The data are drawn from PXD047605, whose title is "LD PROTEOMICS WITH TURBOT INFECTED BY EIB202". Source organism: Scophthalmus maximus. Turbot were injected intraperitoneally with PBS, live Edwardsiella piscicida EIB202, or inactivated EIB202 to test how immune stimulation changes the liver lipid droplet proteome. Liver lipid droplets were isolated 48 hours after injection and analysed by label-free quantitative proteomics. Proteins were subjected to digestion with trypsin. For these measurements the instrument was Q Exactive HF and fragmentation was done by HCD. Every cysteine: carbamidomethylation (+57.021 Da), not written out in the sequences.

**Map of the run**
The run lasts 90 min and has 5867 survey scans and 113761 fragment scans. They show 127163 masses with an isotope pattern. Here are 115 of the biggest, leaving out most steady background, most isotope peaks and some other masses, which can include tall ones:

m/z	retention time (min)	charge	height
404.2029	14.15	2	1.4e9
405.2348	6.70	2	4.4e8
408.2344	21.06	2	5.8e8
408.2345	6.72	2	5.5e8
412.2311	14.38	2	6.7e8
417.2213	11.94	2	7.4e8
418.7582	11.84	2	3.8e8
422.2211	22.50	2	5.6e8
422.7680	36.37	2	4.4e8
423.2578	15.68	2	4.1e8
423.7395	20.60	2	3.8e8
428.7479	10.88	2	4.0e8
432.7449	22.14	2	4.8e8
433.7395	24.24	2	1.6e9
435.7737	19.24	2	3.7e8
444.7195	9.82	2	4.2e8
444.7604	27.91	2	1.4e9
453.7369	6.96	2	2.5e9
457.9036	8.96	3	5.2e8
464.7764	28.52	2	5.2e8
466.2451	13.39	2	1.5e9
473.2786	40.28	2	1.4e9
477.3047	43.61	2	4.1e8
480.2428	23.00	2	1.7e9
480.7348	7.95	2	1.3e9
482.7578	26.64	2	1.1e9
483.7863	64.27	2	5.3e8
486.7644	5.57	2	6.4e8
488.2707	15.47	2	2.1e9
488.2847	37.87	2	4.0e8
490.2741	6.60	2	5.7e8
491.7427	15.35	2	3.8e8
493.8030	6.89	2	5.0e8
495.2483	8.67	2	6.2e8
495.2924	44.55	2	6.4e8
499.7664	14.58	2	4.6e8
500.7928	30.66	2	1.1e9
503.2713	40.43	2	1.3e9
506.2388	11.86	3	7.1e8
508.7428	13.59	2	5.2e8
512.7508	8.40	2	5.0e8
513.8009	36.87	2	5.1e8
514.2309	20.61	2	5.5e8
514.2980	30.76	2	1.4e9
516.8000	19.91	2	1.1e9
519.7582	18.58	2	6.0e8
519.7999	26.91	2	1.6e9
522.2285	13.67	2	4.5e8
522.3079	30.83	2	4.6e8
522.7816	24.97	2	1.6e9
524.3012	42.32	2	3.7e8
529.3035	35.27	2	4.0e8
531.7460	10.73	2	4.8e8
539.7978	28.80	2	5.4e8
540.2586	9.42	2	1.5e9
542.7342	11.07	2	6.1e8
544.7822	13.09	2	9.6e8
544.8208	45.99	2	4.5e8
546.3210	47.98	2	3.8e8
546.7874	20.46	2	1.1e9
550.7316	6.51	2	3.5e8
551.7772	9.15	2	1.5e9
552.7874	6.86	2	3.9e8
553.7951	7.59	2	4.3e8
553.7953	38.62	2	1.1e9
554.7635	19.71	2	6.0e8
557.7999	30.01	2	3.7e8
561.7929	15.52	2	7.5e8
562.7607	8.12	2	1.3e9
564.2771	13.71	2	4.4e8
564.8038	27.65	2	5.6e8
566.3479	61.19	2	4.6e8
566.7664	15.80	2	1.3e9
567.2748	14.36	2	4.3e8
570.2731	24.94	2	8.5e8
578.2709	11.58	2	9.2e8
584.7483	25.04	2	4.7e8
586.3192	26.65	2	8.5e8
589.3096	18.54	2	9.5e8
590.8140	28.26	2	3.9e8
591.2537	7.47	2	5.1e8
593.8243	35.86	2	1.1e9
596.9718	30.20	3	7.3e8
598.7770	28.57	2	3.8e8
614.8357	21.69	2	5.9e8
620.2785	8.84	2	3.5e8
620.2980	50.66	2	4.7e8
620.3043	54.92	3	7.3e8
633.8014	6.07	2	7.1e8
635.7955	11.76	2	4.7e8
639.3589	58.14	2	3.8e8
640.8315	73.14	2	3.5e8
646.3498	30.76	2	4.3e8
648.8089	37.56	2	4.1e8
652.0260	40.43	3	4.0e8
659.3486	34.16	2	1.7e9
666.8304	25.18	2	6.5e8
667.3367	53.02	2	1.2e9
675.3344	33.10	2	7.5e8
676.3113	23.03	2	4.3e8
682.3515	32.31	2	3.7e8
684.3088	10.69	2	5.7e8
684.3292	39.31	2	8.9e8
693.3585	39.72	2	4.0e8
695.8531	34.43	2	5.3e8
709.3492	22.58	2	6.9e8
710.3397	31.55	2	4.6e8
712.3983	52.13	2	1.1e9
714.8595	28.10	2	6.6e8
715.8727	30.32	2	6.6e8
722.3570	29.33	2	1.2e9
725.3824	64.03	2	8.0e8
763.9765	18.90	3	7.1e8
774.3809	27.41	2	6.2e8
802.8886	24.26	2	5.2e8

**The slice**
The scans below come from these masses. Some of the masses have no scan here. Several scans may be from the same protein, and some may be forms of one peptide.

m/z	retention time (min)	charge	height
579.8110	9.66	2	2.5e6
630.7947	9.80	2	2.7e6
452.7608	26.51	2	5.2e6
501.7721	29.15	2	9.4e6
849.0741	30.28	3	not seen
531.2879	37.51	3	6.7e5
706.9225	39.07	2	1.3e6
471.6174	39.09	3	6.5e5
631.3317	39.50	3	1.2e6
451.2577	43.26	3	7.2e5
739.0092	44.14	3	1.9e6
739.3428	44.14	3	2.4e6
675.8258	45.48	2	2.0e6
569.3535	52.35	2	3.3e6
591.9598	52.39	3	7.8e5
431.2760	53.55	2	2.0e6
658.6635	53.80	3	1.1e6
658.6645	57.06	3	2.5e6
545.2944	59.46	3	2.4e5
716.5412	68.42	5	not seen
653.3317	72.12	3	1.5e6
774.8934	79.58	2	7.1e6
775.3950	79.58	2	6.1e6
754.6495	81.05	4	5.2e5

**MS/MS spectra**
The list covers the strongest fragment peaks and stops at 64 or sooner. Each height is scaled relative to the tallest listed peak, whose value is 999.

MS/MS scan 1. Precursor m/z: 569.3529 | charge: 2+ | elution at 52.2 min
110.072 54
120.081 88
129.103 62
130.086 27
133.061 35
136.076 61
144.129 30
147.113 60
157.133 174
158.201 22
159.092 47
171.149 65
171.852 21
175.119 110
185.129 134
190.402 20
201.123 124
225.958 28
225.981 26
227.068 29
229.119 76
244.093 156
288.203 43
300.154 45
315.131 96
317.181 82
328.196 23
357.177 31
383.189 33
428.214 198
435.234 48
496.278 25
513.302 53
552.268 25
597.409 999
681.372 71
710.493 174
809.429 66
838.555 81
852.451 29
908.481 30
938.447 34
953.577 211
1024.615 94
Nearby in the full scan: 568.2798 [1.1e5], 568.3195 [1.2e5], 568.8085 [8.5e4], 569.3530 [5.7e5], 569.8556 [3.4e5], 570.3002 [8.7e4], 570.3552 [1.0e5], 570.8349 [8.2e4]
Assigned peaks: 175.119 [y1 +R], 288.203 [y2 +I], 597.409 [y5 +PLV], 710.493 [y6 +I], 838.555 [y7 +Q], 953.577 [y8 +D], 1024.615 [y9 +A], 185.129 [b2 +LA], 300.154 [b3 +D], 428.214 [b4 +Q], 157.133 [a2], 244.093 [internal DQ], 315.131 [internal ADQ], 357.177 [internal DQI]
Proposed peptide: LADQIPLVIR - 0.99
From: Interferon-induced GTP-binding protein Mx (LOC118308817, A0A8D3DDU1)

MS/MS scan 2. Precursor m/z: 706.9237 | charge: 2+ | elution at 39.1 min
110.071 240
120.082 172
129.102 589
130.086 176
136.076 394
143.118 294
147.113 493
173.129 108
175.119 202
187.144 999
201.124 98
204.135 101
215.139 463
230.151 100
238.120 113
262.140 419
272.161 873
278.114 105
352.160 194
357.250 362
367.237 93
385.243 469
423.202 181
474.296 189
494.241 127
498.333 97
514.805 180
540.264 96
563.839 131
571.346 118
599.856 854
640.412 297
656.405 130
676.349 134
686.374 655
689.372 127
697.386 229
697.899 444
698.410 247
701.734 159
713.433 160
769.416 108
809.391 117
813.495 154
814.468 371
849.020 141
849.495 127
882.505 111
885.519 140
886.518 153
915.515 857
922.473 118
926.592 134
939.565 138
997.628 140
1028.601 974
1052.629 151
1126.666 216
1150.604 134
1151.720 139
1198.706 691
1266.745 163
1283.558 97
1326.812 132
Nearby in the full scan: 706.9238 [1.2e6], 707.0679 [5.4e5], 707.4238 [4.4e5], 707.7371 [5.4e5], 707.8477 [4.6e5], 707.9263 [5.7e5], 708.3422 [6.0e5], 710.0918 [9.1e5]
Assigned peaks: 147.113 [y1 +K], 262.140 [y2 +D], 474.296 [y4 +LV], 686.374 [y6 +PD], 814.468 [y7 +K], 915.515 [y8 +T], 1028.601 [y9 +L], 514.805 [y9++], 571.346 [y10++ +I], 1198.706 [y11 +G], 599.856 [y11++], 656.405 [y12++ +L], 215.139 [b2 +TL], 272.161 [b3 +G], 385.243 [b4 +I], 498.333 [b5 +L], 939.565 [b9], 1052.629 [b10 +L], 1151.720 [b11 +V], 1266.745 [b12 +D], 129.102 [y1-H2O], 130.086 [y1-NH3], 367.237 [b4-H2O], 187.144 [a2], 357.250 [a4], 698.410 [p-NH3++], 230.151 [internal TK], 540.264 [internal PDLVD]
Proposed peptide: TLGILTKPDLVDK - 0.99
From: Interferon-induced GTP-binding protein Mx (LOC118308817, A0A8D3DDU1)

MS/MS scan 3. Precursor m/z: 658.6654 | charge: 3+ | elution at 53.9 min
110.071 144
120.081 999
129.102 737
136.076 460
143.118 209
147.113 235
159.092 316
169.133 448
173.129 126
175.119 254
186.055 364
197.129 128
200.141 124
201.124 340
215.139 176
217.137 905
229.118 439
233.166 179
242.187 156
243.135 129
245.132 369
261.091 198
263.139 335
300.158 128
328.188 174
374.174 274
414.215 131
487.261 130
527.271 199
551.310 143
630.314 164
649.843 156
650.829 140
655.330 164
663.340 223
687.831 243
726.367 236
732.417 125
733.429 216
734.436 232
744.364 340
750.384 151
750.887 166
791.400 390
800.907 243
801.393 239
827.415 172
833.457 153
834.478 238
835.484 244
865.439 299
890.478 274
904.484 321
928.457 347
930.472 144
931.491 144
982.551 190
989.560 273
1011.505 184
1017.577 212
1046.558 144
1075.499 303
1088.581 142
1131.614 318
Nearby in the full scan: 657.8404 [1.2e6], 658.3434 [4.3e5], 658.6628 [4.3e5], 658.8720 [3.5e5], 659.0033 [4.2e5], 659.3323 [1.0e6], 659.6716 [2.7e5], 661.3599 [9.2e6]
Assigned peaks: 175.119 [y1 +R], 527.271 [y4 +SHQ], 655.330 [y5 +Q], 726.367 [y6 +A], 827.415 [y7 +T], 414.215 [y7++], 928.457 [y8 +T], 1075.499 [y9 +M[Oxidation]], 630.314 [y11++ +AI], 687.831 [y12++ +D], 744.364 [y13++ +I], 800.907 [y14++ +I], 865.439 [y15++ +E], 245.132 [b2 +IM], 374.174 [b3 +E], 487.261 [b4 +I], 1011.505 [y9-CH4SO], 217.137 [a2], 300.158 [internal IDA], 110.071 [imm. H]
Proposed peptide: IMEIIDAIM[Oxidation]TTAQSHQR - 0.99
From: ATP-dependent 6-phosphofructokinase (pfkla, A0A8D3DAM2)

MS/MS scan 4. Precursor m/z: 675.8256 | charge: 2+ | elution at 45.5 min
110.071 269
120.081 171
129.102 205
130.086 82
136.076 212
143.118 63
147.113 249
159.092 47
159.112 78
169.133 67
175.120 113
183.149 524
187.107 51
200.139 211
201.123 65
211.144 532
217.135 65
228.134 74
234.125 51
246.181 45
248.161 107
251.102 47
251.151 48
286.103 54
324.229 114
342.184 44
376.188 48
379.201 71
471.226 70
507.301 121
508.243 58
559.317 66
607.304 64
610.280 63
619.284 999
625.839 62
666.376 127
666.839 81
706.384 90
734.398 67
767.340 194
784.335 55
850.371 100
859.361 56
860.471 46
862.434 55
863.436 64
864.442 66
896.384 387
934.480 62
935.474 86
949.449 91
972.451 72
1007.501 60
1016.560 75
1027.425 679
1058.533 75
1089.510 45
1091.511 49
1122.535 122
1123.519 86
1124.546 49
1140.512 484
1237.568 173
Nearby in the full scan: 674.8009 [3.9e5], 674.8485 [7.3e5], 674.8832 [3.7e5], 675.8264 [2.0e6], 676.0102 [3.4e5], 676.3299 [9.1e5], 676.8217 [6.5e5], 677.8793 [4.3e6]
Assigned peaks: 147.113 [y1 +K], 248.161 [y2 +T], 379.201 [y3 +M], 508.243 [y4 +E], 767.340 [y6 +CV], 896.384 [y7 +E], 1027.425 [y8 +M], 1140.512 [y9 +L], 1237.568 [y10 +P], 619.284 [y10++], 211.144 [b2 +LP], 324.229 [b3 +L], 972.451 [b8], 129.102 [y1-H2O], 130.086 [y1-NH3], 610.280 [y10-H2O++], 183.149 [a2], 342.184 [internal PLM], 471.226 [internal PLME]
Proposed peptide: LPLMECVEMTK - 0.99
From: ATP-dependent 6-phosphofructokinase (pfkla, A0A8D3DAM2)

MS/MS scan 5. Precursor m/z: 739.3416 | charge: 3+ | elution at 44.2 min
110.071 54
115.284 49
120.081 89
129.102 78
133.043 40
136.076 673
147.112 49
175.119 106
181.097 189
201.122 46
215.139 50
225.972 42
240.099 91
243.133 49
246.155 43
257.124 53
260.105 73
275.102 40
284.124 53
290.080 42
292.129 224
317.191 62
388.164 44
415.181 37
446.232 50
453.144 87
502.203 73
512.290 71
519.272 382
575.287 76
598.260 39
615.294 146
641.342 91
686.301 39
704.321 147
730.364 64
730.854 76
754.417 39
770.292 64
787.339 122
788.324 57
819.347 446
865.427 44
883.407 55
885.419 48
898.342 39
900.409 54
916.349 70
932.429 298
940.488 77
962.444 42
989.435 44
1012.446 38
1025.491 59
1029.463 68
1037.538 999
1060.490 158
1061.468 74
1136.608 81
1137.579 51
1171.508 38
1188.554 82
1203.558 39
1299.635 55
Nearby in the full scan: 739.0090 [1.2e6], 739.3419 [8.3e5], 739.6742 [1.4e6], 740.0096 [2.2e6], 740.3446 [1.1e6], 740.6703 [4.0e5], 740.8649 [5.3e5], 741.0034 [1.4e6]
Assigned peaks: 175.119 [y1 +R], 512.290 [y4 +HVT], 641.342 [y5 +E], 754.417 [y6 +I], 940.488 [y8 +GE], 1037.538 [y9 +P], 519.272 [y9++], 1136.608 [y10 +V], 962.444 [y16++], 292.129 [b2 +YQ], 916.349 [b7], 275.102 [b2-NH3], 898.342 [b7-H2O], 1012.446 [b17-NH3++], 201.122 [internal VT], 215.139 [internal EI-CO], 243.133 [internal EI], 284.124 [internal PGE], 290.080 [internal CE], 453.144 [internal CEY], 110.071 [imm. H], 120.081 [imm. F], 133.043 [imm. C(cam)], 136.076 [imm. Y]
Proposed peptide: YQTSFCEYVPGEIEHVTR selected as M+1 - 0.99
From: ATP-dependent 6-phosphofructokinase (pfkla, A0A8D3DAM2)

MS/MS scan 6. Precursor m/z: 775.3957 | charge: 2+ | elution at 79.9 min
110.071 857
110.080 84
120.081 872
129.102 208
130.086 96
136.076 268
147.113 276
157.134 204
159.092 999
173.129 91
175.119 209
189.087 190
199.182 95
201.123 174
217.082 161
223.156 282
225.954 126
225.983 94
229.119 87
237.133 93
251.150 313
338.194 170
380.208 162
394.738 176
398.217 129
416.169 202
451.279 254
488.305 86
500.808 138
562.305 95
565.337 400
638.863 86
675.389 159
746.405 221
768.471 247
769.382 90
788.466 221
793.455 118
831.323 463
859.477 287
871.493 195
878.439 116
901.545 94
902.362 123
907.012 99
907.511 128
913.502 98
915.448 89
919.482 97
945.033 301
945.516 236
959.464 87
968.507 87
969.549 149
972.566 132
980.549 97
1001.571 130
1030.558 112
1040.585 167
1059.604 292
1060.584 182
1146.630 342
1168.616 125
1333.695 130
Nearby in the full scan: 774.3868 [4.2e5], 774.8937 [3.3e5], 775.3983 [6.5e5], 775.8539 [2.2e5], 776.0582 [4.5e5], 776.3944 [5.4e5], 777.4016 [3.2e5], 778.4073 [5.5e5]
Assigned peaks: 147.113 [y1 +K], 488.305 [y4 +LVE], 746.405 [y6 +EE], 859.477 [y7 +L], 972.566 [y8 +L], 1059.604 [y9 +S], 1146.630 [y10 +S], 217.082 [b2 +SE], 129.102 [y1-H2O], 130.086 [y1-NH3], 189.087 [a2], 159.092 [imm. W]
Proposed peptide: SEWSSLLEELVEK selected as M+1 - 0.99
From: ATP-dependent 6-phosphofructokinase (pfkla, A0A8D3DAM2)

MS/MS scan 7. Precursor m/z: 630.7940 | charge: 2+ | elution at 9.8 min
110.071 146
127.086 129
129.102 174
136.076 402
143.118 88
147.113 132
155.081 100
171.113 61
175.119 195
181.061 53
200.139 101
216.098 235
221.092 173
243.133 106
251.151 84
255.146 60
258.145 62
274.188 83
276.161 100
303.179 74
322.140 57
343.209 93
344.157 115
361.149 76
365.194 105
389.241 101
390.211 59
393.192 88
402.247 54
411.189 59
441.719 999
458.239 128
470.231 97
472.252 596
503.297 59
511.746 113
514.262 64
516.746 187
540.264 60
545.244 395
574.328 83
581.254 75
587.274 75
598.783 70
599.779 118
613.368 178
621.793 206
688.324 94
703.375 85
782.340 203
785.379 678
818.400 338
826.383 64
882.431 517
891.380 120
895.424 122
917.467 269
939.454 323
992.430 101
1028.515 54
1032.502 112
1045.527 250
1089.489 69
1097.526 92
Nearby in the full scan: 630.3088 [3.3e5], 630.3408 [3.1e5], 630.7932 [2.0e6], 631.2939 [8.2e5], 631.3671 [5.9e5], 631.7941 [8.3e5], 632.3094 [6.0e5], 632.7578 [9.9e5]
Assigned peaks: 175.119 [y1 +R], 472.252 [y4 +PAE], 587.274 [y5 +D], 688.324 [y6 +T], 785.379 [y7 +P], 393.192 [y7++], 882.431 [y8 +P], 441.719 [y8++], 939.454 [y9 +G], 470.231 [y9++], 1097.526 [y11 +GT], 221.092 [b2 +YG], 322.140 [b3 +T], 511.746 [y10-H2O++], 540.264 [y11-H2O++], 361.149 [b4-H2O], 621.793 [p-H2O++], 127.086 [internal GP-CO], 155.081 [internal GP], 216.098 [internal GTG], 411.189 [internal PPTD], 136.076 [imm. Y]
Proposed peptide: YGTGPPTDPAER - 0.99
From: Interferon-induced GTP-binding protein Mx (LOC118308817, A0A8D3DDU1)

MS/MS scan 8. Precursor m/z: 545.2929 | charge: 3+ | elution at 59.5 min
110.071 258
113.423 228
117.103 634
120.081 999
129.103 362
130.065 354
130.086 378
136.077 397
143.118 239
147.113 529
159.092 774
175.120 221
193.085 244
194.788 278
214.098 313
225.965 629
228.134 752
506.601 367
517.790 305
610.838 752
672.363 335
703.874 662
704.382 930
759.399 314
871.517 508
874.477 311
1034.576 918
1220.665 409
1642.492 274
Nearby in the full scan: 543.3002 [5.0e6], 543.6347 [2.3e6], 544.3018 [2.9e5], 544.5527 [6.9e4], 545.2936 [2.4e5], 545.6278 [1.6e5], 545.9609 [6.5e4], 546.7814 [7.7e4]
Assigned peaks: 147.113 [y1 +K], 871.517 [y7], 1034.576 [y8 +Y], 517.790 [y8++], 1220.665 [y9 +W], 610.838 [y9++], 703.874 [y10++ +W], 228.134 [b2 +VQ], 129.103 [y1-H2O], 130.086 [y1-NH3], 759.399 [y11-NH3++], 136.077 [imm. Y], 159.092 [imm. W], 704.382 [y10++ M+1]
Proposed peptide: VQWWYNLRPMLK - 0.90
From: ATP-dependent 6-phosphofructokinase (pfkla, A0A8D3DAM2)

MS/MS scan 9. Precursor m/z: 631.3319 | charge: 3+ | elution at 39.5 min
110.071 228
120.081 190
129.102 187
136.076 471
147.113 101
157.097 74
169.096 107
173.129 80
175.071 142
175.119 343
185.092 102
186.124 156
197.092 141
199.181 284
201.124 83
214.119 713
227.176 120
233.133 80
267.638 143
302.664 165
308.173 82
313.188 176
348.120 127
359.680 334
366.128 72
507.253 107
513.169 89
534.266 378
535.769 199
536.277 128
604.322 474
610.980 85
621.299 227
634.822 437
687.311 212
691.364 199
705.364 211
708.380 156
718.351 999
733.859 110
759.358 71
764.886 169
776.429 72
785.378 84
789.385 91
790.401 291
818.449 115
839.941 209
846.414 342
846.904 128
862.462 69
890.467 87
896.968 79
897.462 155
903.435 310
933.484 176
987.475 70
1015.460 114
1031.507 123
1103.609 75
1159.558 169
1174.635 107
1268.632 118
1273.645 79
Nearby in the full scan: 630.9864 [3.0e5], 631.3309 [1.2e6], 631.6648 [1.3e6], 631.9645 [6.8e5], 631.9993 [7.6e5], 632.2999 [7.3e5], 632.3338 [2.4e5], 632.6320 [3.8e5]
Assigned peaks: 175.119 [y1 +R], 534.266 [y4 +PFD], 267.638 [y4++], 621.299 [y5 +S], 718.351 [y6 +P], 359.680 [y6++], 789.385 [y7 +A], 846.414 [y8 +G], 903.435 [y9 +G], 1031.507 [y10 +Q], 1159.558 [y11 +Q], 705.364 [y13++ +HL], 733.859 [y14++ +G], 790.401 [y15++ +L], 839.941 [y16++ +V], 896.968 [y17++ +N], 214.119 [b2 +VN], 313.188 [b3 +V], 1103.609 [b11], 1174.635 [b12 +A], 507.253 [y10-H2O++], 197.092 [b2-NH3], 186.124 [a2], 157.097 [internal PS-CO], 169.096 [internal AP], 185.092 [internal PS], 308.173 [internal LGH], 110.071 [imm. H], 120.081 [imm. F], 897.462 [y17++ M+1]
Proposed peptide: VNVLGHLQQGGAPSPFDR - 0.99
From: ATP-dependent 6-phosphofructokinase (pfkla, A0A8D3DAM2)

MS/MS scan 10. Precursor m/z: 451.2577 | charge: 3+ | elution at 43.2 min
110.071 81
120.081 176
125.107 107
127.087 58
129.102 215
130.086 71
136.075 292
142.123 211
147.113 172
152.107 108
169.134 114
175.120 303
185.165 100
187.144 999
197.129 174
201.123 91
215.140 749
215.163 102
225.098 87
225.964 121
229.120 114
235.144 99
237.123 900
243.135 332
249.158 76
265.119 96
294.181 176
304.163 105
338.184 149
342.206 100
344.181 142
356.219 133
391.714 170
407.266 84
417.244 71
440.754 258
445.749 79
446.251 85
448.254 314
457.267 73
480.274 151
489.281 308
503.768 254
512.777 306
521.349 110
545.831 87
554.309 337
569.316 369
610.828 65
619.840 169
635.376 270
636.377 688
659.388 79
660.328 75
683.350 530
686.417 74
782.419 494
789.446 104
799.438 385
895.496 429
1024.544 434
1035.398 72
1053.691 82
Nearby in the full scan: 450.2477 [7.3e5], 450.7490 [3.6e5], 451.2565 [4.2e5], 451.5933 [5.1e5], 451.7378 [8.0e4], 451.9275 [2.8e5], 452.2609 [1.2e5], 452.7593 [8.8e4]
Assigned peaks: 175.120 [y1 +R], 304.163 [y2 +E], 417.244 [y3 +I], 554.309 [y4 +H], 683.350 [y5 +E], 782.419 [y6 +V], 391.714 [y6++], 895.496 [y7 +L], 448.254 [y7++], 1024.544 [y8 +E], 512.777 [y8++], 569.316 [y9++ +I], 619.840 [y10++ +T], 215.140 [b2 +LT], 457.267 [b4 +IE], 503.768 [y8-H2O++], 610.828 [y10-H2O++], 197.129 [b2-H2O], 187.144 [a2], 201.123 [internal VE-CO], 229.120 [internal VE], 243.135 [internal IE], 342.206 [internal ELV], 344.181 [internal TIE], 356.219 [internal IEL], 110.071 [imm. H]
Proposed peptide: LTIELVEHIER - 0.99
From: Interferon-induced GTP-binding protein Mx (LOC118308817, A0A8D3DDU1)

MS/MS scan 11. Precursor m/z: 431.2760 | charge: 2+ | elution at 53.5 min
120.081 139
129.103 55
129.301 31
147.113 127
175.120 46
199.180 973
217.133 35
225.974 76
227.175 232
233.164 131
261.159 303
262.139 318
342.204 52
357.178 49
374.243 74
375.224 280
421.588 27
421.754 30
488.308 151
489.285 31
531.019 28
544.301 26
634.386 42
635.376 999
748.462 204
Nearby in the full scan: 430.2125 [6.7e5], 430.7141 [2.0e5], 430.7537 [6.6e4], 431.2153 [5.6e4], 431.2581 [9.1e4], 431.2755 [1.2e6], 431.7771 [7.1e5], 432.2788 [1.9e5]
Assigned peaks: 147.113 [y1 +K], 262.139 [y2 +D], 375.224 [y3 +I], 488.308 [y4 +L], 635.376 [y5 +F], 748.462 [y6 +I], 227.175 [b2 +LI], 374.243 [b3 +F], 129.103 [y1-H2O], 199.180 [a2], 233.164 [internal IF-CO], 261.159 [internal IF], 342.204 [internal LID], 120.081 [imm. F]
Proposed peptide: LIFLIDK - 0.90; alternatively LLFLLDK - 0.05
The sequence fits with Ile and with Leu.
From: Interferon-induced GTP-binding protein Mx (LOC118308817, A0A8D3DDU1)

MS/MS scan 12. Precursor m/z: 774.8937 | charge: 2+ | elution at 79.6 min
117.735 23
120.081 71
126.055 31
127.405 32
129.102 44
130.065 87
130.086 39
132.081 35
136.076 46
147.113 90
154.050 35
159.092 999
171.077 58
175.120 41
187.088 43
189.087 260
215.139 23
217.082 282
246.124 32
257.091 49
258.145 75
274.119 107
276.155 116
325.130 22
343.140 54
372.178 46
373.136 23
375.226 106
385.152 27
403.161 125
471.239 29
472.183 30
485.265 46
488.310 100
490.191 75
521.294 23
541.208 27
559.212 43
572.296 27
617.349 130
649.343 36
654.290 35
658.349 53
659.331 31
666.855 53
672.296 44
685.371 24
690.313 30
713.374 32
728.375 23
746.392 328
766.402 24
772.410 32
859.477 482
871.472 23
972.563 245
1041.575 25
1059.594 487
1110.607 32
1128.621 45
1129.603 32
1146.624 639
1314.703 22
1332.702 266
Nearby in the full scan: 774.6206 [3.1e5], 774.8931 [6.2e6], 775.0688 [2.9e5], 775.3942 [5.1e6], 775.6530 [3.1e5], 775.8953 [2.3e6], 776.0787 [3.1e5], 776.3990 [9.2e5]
Assigned peaks: 147.113 [y1 +K], 276.155 [y2 +E], 375.226 [y3 +V], 488.310 [y4 +L], 617.349 [y5 +E], 746.392 [y6 +E], 859.477 [y7 +L], 972.563 [y8 +L], 1059.594 [y9 +S], 1146.624 [y10 +S], 1332.702 [y11 +W], 666.855 [y11++], 217.082 [b2 +SE], 403.161 [b3 +W], 490.191 [b4 +S], 690.313 [b6 +SL], 129.102 [y1-H2O], 130.086 [y1-NH3], 258.145 [y2-H2O], 1041.575 [y9-H2O], 521.294 [y9-H2O++], 1128.621 [y10-H2O], 1129.603 [y10-NH3], 1314.703 [y11-H2O], 658.349 [y11-NH3++], 385.152 [b3-H2O], 472.183 [b4-H2O], 559.212 [b5-H2O], 672.296 [b6-H2O], 189.087 [a2], 246.124 [internal WS-CO], 274.119 [internal WS], 372.178 [internal LEE], 159.092 [imm. W]
Proposed peptide: SEWSSLLEELVEK - 0.99
From: ATP-dependent 6-phosphofructokinase (pfkla, A0A8D3DAM2)

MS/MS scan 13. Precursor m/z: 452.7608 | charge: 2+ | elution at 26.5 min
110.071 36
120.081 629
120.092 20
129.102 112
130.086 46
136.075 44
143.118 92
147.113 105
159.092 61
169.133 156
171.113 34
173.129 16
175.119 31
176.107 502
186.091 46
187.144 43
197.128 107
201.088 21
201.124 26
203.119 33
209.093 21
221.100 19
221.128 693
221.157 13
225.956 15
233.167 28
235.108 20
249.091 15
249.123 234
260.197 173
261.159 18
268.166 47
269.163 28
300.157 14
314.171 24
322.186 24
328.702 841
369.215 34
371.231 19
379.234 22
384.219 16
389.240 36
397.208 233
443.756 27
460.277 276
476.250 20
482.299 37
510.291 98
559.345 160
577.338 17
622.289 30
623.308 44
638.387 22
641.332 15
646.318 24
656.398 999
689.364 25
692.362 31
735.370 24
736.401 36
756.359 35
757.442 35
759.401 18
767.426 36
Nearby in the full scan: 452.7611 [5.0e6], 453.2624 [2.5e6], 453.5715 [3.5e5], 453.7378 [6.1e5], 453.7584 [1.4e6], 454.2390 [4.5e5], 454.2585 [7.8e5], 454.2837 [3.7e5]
Assigned peaks: 147.113 [y1 +K], 260.197 [y2 +L], 389.240 [y3 +E], 460.277 [y4 +A], 559.345 [y5 +V], 656.398 [y6 +P], 328.702 [y6++], 757.442 [y7 +T], 249.123 [b2 +FT], 129.102 [y1-H2O], 130.086 [y1-NH3], 371.231 [y3-H2O], 638.387 [y6-H2O], 221.128 [a2], 443.756 [p-H2O++], 143.118 [internal VA-CO], 169.133 [internal PV-CO], 171.113 [internal VA], 197.128 [internal PV], 201.088 [internal AE], 268.166 [internal PVA], 300.157 [internal VAE], 314.171 [internal AEL], 369.215 [internal TPVA], 397.208 [internal PVAE], 510.291 [internal PVAEL], 120.081 [imm. F]
Proposed peptide: FTPVAELK - 0.99
From: ATP-dependent 6-phosphofructokinase (pfkla, A0A8D3DAM2)

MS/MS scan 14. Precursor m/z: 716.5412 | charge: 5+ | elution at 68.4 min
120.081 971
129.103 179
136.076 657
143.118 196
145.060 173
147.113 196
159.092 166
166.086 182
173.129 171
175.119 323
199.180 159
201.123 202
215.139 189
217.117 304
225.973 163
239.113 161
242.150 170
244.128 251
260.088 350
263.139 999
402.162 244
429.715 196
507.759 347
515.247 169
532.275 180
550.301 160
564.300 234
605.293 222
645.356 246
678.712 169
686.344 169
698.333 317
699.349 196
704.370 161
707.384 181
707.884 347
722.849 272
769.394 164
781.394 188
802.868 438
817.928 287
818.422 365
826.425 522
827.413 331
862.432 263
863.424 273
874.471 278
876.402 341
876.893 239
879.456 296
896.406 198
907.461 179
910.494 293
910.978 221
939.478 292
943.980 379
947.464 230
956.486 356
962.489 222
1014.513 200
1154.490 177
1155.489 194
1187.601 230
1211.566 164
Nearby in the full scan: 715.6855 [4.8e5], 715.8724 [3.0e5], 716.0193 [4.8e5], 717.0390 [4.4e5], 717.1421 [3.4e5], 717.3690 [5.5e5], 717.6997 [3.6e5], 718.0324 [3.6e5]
Assigned peaks: 175.119 [y1 +R], 769.394 [y7], 826.425 [y8 +G], 722.849 [y14++], 802.868 [y15++ +C], 876.402 [y16++ +F], 429.715 [b7++], 1014.513 [b9 +VG], 507.759 [b9++], 564.300 [b10++ +L], 939.478 [b8-H2O], 242.150 [internal IGA], 244.128 [internal VGS], 120.081 [imm. F]
Proposed peptide: QHDHLNIVGLVGSIDNDFCGTDMTIGADSALHR - 0.90
From: ATP-dependent 6-phosphofructokinase (pfkla, A0A8D3DAM2)

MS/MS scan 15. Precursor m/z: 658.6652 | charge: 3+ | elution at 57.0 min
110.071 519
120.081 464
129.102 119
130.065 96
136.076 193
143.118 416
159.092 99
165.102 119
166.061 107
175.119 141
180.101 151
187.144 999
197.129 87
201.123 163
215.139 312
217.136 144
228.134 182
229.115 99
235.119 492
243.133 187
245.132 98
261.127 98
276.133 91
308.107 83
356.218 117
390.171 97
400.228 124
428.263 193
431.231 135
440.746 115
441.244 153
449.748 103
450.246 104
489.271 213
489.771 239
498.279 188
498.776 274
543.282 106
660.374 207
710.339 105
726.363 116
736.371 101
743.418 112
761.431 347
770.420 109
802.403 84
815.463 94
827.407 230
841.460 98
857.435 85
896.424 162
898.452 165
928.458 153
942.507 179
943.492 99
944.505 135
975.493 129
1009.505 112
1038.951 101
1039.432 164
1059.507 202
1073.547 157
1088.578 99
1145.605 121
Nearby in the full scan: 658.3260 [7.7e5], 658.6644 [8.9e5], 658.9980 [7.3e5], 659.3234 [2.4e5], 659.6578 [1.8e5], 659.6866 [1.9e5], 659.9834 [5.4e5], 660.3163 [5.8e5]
The same precursor as scan 3, but 3 min later. A modification may sit on another residue here, which would move the fragments between the two sites. The peaks in common include scan 3's y1, y6, y7 and y8.
Assigned peaks: 175.119 [y1 +R], 726.363 [y6], 827.407 [y7 +T], 928.458 [y8 +T], 1059.507 [y9 +M], 736.371 [y13++], 857.435 [y15++ +EI], 261.127 [b2 +IM[Oxidation]], 390.171 [b3 +E], 802.403 [b7], 197.129 [b2-CH4SO], 110.071 [imm. H]
Proposed peptide: IM[Oxidation]EIIDAIMTTAQSHQR - 0.99
From: ATP-dependent 6-phosphofructokinase (pfkla, A0A8D3DAM2)

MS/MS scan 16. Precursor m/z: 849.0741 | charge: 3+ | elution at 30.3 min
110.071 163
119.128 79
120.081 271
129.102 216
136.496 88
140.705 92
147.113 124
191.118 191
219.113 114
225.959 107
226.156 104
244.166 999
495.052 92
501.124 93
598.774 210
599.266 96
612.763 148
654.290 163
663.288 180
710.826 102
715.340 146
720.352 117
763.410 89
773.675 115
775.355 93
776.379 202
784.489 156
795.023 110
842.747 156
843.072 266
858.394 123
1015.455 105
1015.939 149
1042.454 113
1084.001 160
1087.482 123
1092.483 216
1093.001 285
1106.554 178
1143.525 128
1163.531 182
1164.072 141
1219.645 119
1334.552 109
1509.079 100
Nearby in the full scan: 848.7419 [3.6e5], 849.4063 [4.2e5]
Assigned peaks: 147.113 [y1 +K], 244.166 [y2 +P], 1106.554 [y10], 1219.645 [y11 +L], 1163.531 [y20++], 219.113 [b2 +AF], 1087.482 [b9], 612.763 [b10++ +H], 663.288 [b11++ +T], 858.394 [b14++ +LYN], 1015.455 [b17++ +EGQ], 129.102 [y1-H2O], 226.156 [y2-H2O], 654.290 [b11-H2O++], 710.826 [b12-H2O++], 1042.454 [b18-NH3++], 1092.483 [b19-H2O++], 1093.001 [b19-NH3++], 191.118 [a2], 842.747 [p-H2O+++], 843.072 [p-NH3+++], 110.071 [imm. H], 120.081 [imm. F]
Proposed peptide: AFFNDHAHFHTLYNEGQATVPK selected as M+1 - 0.90
From: Interferon-induced GTP-binding protein Mx (LOC118308817, A0A8D3DDU1)

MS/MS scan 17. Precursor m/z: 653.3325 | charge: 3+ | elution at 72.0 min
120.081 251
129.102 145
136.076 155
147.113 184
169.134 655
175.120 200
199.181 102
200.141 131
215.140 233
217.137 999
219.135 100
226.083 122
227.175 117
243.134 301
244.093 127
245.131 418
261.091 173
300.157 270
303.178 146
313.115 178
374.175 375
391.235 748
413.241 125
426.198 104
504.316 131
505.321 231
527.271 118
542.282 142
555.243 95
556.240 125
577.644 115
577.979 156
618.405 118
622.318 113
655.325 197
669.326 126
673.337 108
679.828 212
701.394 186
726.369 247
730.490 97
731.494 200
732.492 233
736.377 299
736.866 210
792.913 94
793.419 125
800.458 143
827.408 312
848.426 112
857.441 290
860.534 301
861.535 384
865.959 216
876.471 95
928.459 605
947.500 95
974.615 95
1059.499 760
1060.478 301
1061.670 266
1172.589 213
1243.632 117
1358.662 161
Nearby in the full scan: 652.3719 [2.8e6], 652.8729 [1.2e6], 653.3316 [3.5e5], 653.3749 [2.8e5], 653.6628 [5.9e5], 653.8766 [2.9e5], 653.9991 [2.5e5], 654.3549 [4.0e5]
Compared with scan 15, the neutral mass is about 16.00 Da lighter. Recurring here: scan 15's y1, y6, y7, y8, y9, y13++ and y15++. Shifted by that mass: scan 15's b2 to 245.131, b3 to 374.175.
Assigned peaks: 175.120 [y1 +R], 303.178 [y2 +Q], 527.271 [y4 +SH], 655.325 [y5 +Q], 726.369 [y6 +A], 827.408 [y7 +T], 928.459 [y8 +T], 1059.499 [y9 +M], 1172.589 [y10 +I], 1243.632 [y11 +A], 622.318 [y11++], 1358.662 [y12 +D], 679.828 [y12++], 736.377 [y13++ +I], 792.913 [y14++ +I], 857.441 [y15++ +E], 245.131 [b2 +IM], 374.175 [b3 +E], 848.426 [y15-H2O++], 217.137 [a2], 199.181 [internal II-CO], 215.140 [internal EI-CO], 227.175 [internal II], 243.134 [internal EI], 261.091 [internal ME], 300.157 [internal IDA], 413.241 [internal IIDA], 793.419 [y14++ M+1]
Proposed peptide: IMEIIDAIMTTAQSHQR - 0.99
From: ATP-dependent 6-phosphofructokinase (pfkla, A0A8D3DAM2)

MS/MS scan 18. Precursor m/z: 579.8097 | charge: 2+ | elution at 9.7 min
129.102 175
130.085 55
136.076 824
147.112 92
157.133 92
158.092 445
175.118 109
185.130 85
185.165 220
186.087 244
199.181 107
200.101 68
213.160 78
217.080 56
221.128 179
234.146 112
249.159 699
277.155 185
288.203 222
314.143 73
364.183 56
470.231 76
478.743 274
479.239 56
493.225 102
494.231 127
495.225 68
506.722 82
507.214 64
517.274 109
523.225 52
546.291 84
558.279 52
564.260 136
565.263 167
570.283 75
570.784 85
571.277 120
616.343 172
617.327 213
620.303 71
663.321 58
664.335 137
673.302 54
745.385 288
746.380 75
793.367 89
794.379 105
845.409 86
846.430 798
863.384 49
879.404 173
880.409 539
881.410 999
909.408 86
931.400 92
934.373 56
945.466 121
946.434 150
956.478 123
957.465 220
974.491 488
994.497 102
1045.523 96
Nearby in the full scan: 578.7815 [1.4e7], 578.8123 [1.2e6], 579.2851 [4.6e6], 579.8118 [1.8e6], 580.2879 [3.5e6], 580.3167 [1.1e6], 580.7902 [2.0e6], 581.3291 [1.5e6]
Assigned peaks: 175.118 [y1 +R], 546.291 [y4 +ELE], 617.327 [y5 +A], 745.385 [y6 +Q], 846.430 [y7 +T], 974.491 [y8 +Q], 1045.523 [y9 +A], 185.130 [b2 +LA], 158.092 [y1-NH3], 364.183 [y6-H2O++], 956.478 [y8-H2O], 957.465 [y8-NH3], 478.743 [y8-H2O++], 479.239 [y8-NH3++], 157.133 [a2]
Proposed peptide: LAQTQAELER - 0.99
From: Interferon-induced GTP-binding protein Mx (LOC118308817, A0A8D3DDU1)

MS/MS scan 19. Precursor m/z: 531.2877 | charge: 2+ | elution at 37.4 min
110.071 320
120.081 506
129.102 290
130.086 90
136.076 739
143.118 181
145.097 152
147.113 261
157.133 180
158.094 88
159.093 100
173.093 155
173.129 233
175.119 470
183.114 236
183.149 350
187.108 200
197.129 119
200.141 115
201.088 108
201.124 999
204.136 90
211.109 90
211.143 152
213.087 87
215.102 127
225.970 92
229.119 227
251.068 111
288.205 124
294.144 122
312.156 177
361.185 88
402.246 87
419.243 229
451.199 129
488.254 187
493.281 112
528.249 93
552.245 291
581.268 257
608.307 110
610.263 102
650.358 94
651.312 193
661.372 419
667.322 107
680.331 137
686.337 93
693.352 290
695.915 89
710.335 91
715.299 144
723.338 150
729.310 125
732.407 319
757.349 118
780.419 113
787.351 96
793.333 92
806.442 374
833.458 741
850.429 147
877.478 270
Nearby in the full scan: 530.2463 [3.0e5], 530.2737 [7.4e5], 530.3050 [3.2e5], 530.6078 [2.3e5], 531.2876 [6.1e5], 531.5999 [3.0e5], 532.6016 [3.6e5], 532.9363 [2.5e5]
Assigned peaks: 175.119 [y1 +R], 288.205 [y2 +L], 419.243 [y3 +M], 661.372 [y5 +EL], 732.407 [y6 +A], 833.458 [y7 +T], 229.119 [b2 +EV], 158.094 [y1-NH3], 211.109 [b2-H2O], 312.156 [b3-H2O], 201.124 [a2]
Proposed peptide: EVTAELMLR - 0.95
From: Interferon-induced GTP-binding protein Mx (LOC118308817, A0A8D3DDU1)

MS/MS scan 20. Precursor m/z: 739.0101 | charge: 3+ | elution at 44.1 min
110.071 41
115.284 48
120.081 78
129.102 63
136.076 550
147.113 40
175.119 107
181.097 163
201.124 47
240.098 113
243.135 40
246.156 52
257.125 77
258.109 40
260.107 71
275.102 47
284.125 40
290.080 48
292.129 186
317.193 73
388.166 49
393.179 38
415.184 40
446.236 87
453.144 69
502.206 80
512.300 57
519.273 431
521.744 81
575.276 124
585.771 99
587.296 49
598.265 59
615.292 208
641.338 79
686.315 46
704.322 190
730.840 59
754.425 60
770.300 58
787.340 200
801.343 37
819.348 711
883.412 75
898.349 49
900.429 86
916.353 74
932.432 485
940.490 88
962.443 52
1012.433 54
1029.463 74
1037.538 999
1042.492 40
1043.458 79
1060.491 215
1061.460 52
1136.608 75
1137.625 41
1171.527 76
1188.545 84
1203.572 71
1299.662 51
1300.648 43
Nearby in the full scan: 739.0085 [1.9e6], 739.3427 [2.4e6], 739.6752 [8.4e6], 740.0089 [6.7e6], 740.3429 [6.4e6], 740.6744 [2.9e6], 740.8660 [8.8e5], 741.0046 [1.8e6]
Assigned peaks: 175.119 [y1 +R], 512.300 [y4 +HVT], 641.338 [y5 +E], 754.425 [y6 +I], 940.490 [y8 +GE], 1037.538 [y9 +P], 519.273 [y9++], 1136.608 [y10 +V], 1299.662 [y11 +Y], 962.443 [y16++], 292.129 [b2 +YQ], 393.179 [b3 +T], 916.353 [b7], 275.102 [b2-NH3], 898.349 [b7-H2O], 1012.433 [b17-NH3++], 201.124 [internal VT], 243.135 [internal EI], 284.125 [internal PGE], 290.080 [internal CE], 453.144 [internal CEY], 110.071 [imm. H], 120.081 [imm. F], 136.076 [imm. Y]
Proposed peptide: YQTSFCEYVPGEIEHVTR - 0.99
From: ATP-dependent 6-phosphofructokinase (pfkla, A0A8D3DAM2)
Apparently also in the isolation window: MQQNIGDLEQQLDEEEAAR, charge 3, m/z 739.67; its peaks: 246.156 [y2], 260.107 [b2], 317.193 [y3], 388.166 [b3], 446.236 [y4], 502.206 [b4], 575.276 [y5], 615.292 [b5], 704.322 [y6], 787.340 [b7], 819.348 [y7], 900.429 [b8], 932.432 [y8], 1029.463 [b9], 1060.491 [y9], 1188.545 [y10]

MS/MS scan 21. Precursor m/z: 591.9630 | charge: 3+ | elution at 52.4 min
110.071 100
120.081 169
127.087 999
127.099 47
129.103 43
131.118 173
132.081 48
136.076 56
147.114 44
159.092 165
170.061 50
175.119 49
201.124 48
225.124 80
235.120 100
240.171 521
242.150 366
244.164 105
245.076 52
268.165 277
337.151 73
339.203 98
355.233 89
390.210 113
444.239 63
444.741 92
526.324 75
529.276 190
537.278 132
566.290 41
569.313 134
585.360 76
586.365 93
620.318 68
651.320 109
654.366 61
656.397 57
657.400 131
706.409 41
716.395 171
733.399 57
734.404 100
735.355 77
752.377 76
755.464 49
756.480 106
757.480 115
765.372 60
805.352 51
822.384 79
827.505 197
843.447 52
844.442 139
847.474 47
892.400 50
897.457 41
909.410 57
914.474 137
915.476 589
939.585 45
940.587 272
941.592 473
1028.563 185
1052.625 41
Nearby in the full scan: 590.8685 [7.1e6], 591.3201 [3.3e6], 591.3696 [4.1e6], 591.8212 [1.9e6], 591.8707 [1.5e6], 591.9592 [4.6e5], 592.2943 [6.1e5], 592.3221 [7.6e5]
Assigned peaks: 175.119 [y1 +R], 390.210 [y3 +NT], 537.278 [y4 +F], 651.320 [y5 +N], 765.372 [y6 +N], 822.384 [y7 +G], 909.410 [y8 +S], 752.377 [b6], 805.352 [y7-NH3], 892.400 [y8-NH3], 110.071 [imm. H], 120.081 [imm. F], 159.092 [imm. W]
Proposed peptide: WSIHLDLSGNNFNTR - 0.90
From: Interferon-induced GTP-binding protein Mx (LOC118308817, A0A8D3DDU1)
Apparently also in the isolation window: LQLAVAPLVEK, charge 2, m/z 590.87; its peaks: 147.114 [y1], 242.150 [b2], 355.233 [b3], 585.360 [y5], 656.397 [y6], 755.464 [y7], 939.585 [y9]

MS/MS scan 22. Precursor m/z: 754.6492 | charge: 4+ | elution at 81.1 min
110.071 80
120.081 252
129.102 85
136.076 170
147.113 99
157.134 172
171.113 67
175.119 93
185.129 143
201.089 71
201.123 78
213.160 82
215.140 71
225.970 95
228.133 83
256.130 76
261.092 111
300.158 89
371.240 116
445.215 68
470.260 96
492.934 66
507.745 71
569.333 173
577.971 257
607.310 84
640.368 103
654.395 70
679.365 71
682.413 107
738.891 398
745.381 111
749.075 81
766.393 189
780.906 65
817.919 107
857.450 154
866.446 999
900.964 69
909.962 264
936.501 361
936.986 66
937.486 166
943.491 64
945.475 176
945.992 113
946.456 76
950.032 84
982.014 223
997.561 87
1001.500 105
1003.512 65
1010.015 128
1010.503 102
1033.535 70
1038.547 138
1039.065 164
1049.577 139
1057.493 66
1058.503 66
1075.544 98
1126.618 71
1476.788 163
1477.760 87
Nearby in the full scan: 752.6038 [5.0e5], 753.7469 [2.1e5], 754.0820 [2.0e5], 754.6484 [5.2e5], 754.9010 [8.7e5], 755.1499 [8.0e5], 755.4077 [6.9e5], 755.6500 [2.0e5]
Assigned peaks: 175.119 [y1 +R], 371.240 [y3 +PV], 679.365 [y6 +GNH], 766.393 [y7 +S], 936.501 [y9 +GL], 1049.577 [y10 +I], 1476.788 [y14], 738.891 [y14++], 492.934 [y14+++], 817.919 [y16++ +GT], 866.446 [y17++ +P], 577.971 [y17+++], 909.962 [y18++ +S], 945.475 [y19++ +A], 1010.015 [y20++ +E], 1075.544 [y21++ +M], 171.113 [b2 +LG], 470.260 [b5 +VEA], 569.333 [b6 +V], 682.413 [b7 +I], 997.561 [b10 +ALM], 1126.618 [b11 +E], 780.906 [y15-NH3++], 857.450 [y17-H2O++], 900.964 [y18-H2O++], 936.986 [y19-NH3++], 1001.500 [y20-NH3++], 157.134 [internal IA-CO], 185.129 [internal IA], 201.089 [internal EA], 201.123 [internal LS], 213.160 [internal VI], 256.130 [internal ASP], 261.092 [internal ME], 300.158 [internal VEA], 445.215 [internal ALME], 110.071 [imm. H]
Proposed peptide: LGVEAVIALMEASPGTPACVIGLSGNHPVR - 0.99
From: ATP-dependent 6-phosphofructokinase (pfkla, A0A8D3DAM2)

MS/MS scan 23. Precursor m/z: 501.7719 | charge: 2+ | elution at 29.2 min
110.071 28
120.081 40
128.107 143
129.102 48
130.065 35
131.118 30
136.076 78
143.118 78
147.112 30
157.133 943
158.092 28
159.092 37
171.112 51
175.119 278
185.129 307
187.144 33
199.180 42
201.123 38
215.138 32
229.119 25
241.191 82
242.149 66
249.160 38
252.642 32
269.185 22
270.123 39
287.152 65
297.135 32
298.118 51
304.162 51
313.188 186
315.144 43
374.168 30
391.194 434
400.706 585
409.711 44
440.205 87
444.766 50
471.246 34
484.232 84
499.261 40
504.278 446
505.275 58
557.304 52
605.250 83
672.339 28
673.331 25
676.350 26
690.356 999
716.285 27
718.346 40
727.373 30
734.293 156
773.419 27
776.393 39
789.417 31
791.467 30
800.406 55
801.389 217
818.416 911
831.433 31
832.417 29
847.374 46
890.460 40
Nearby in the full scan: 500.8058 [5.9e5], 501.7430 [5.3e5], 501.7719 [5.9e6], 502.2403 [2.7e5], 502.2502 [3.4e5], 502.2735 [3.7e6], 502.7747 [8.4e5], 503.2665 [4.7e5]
Assigned peaks: 175.119 [y1 +R], 304.162 [y2 +E], 391.194 [y3 +S], 504.278 [y4 +I], 252.642 [y4++], 690.356 [y5 +W], 818.416 [y6 +Q], 409.711 [y6++], 185.129 [b2 +AI], 313.188 [b3 +Q], 158.092 [y1-NH3], 374.168 [y3-NH3], 673.331 [y5-NH3], 800.406 [y6-H2O], 801.389 [y6-NH3], 400.706 [y6-H2O++], 157.133 [a2], 201.123 [internal IS], 242.149 [internal IQ], 287.152 [internal QW-CO], 315.144 [internal QW], 159.092 [imm. W]
Proposed peptide: AIQWISER - 0.99
From: ATP-dependent 6-phosphofructokinase (pfkla, A0A8D3DAM2)

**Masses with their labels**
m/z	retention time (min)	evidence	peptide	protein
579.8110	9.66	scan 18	LAQTQAELER	Interferon-induced GTP-binding protein Mx (A0A8D3DDU1)
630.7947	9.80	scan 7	YGTGPPTDPAER	Interferon-induced GTP-binding protein Mx (A0A8D3DDU1)
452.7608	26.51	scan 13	FTPVAELK	pfkla
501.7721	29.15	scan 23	AIQWISER	pfkla
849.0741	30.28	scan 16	AFFNDHAHFHTLYNEGQATVPK selected as M+1	Interferon-induced GTP-binding protein Mx (A0A8D3DDU1)
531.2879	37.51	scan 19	EVTAELMLR	Interferon-induced GTP-binding protein Mx (A0A8D3DDU1)
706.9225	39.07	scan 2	TLGILTKPDLVDK	Interferon-induced GTP-binding protein Mx (A0A8D3DDU1)
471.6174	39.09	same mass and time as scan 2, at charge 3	TLGILTKPDLVDK	Interferon-induced GTP-binding protein Mx (A0A8D3DDU1)
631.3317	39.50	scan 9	VNVLGHLQQGGAPSPFDR	pfkla
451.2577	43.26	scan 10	LTIELVEHIER	Interferon-induced GTP-binding protein Mx (A0A8D3DDU1)
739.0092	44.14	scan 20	YQTSFCEYVPGEIEHVTR	pfkla
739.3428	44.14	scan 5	YQTSFCEYVPGEIEHVTR selected as M+1	pfkla
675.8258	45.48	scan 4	LPLMECVEMTK	pfkla
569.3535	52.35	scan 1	LADQIPLVIR	Interferon-induced GTP-binding protein Mx (A0A8D3DDU1)
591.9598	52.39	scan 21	WSIHLDLSGNNFNTR	Interferon-induced GTP-binding protein Mx (A0A8D3DDU1)
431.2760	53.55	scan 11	LIFLIDK	Interferon-induced GTP-binding protein Mx (A0A8D3DDU1)
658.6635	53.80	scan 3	IMEIIDAIM[Oxidation]TTAQSHQR	pfkla
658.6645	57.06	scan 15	IM[Oxidation]EIIDAIMTTAQSHQR	pfkla
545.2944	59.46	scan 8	VQWWYNLRPMLK	pfkla
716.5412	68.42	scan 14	QHDHLNIVGLVGSIDNDFCGTDMTIGADSALHR	pfkla
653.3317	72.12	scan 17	IMEIIDAIMTTAQSHQR	pfkla
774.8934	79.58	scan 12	SEWSSLLEELVEK	pfkla
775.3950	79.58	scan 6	SEWSSLLEELVEK selected as M+1	pfkla
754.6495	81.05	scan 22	LGVEAVIALMEASPGTPACVIGLSGNHPVR	pfkla

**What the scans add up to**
- Scans 1, 2, 7, 10, 11, 16, 18, 19 and 21: 9 peptides of Interferon-induced GTP-binding protein Mx (LOC118308817, A0A8D3DDU1). These scans cover residues 234-246, 293-314, 319-329, 342-370, 406-420, 506-514 and 577-586 of its 645 residues.
- Scans 3, 4, 5, 6, 8, 9, 12, 13, 14, 15, 17, 20, 22 and 23: 10 peptides of ATP-dependent 6-phosphofructokinase (pfkla, A0A8D3DAM2). These scans cover residues 131-143, 154-203, 317-357, 668-685, 695-702, 732-739, 751-762 and 767-784 of its 793 residues.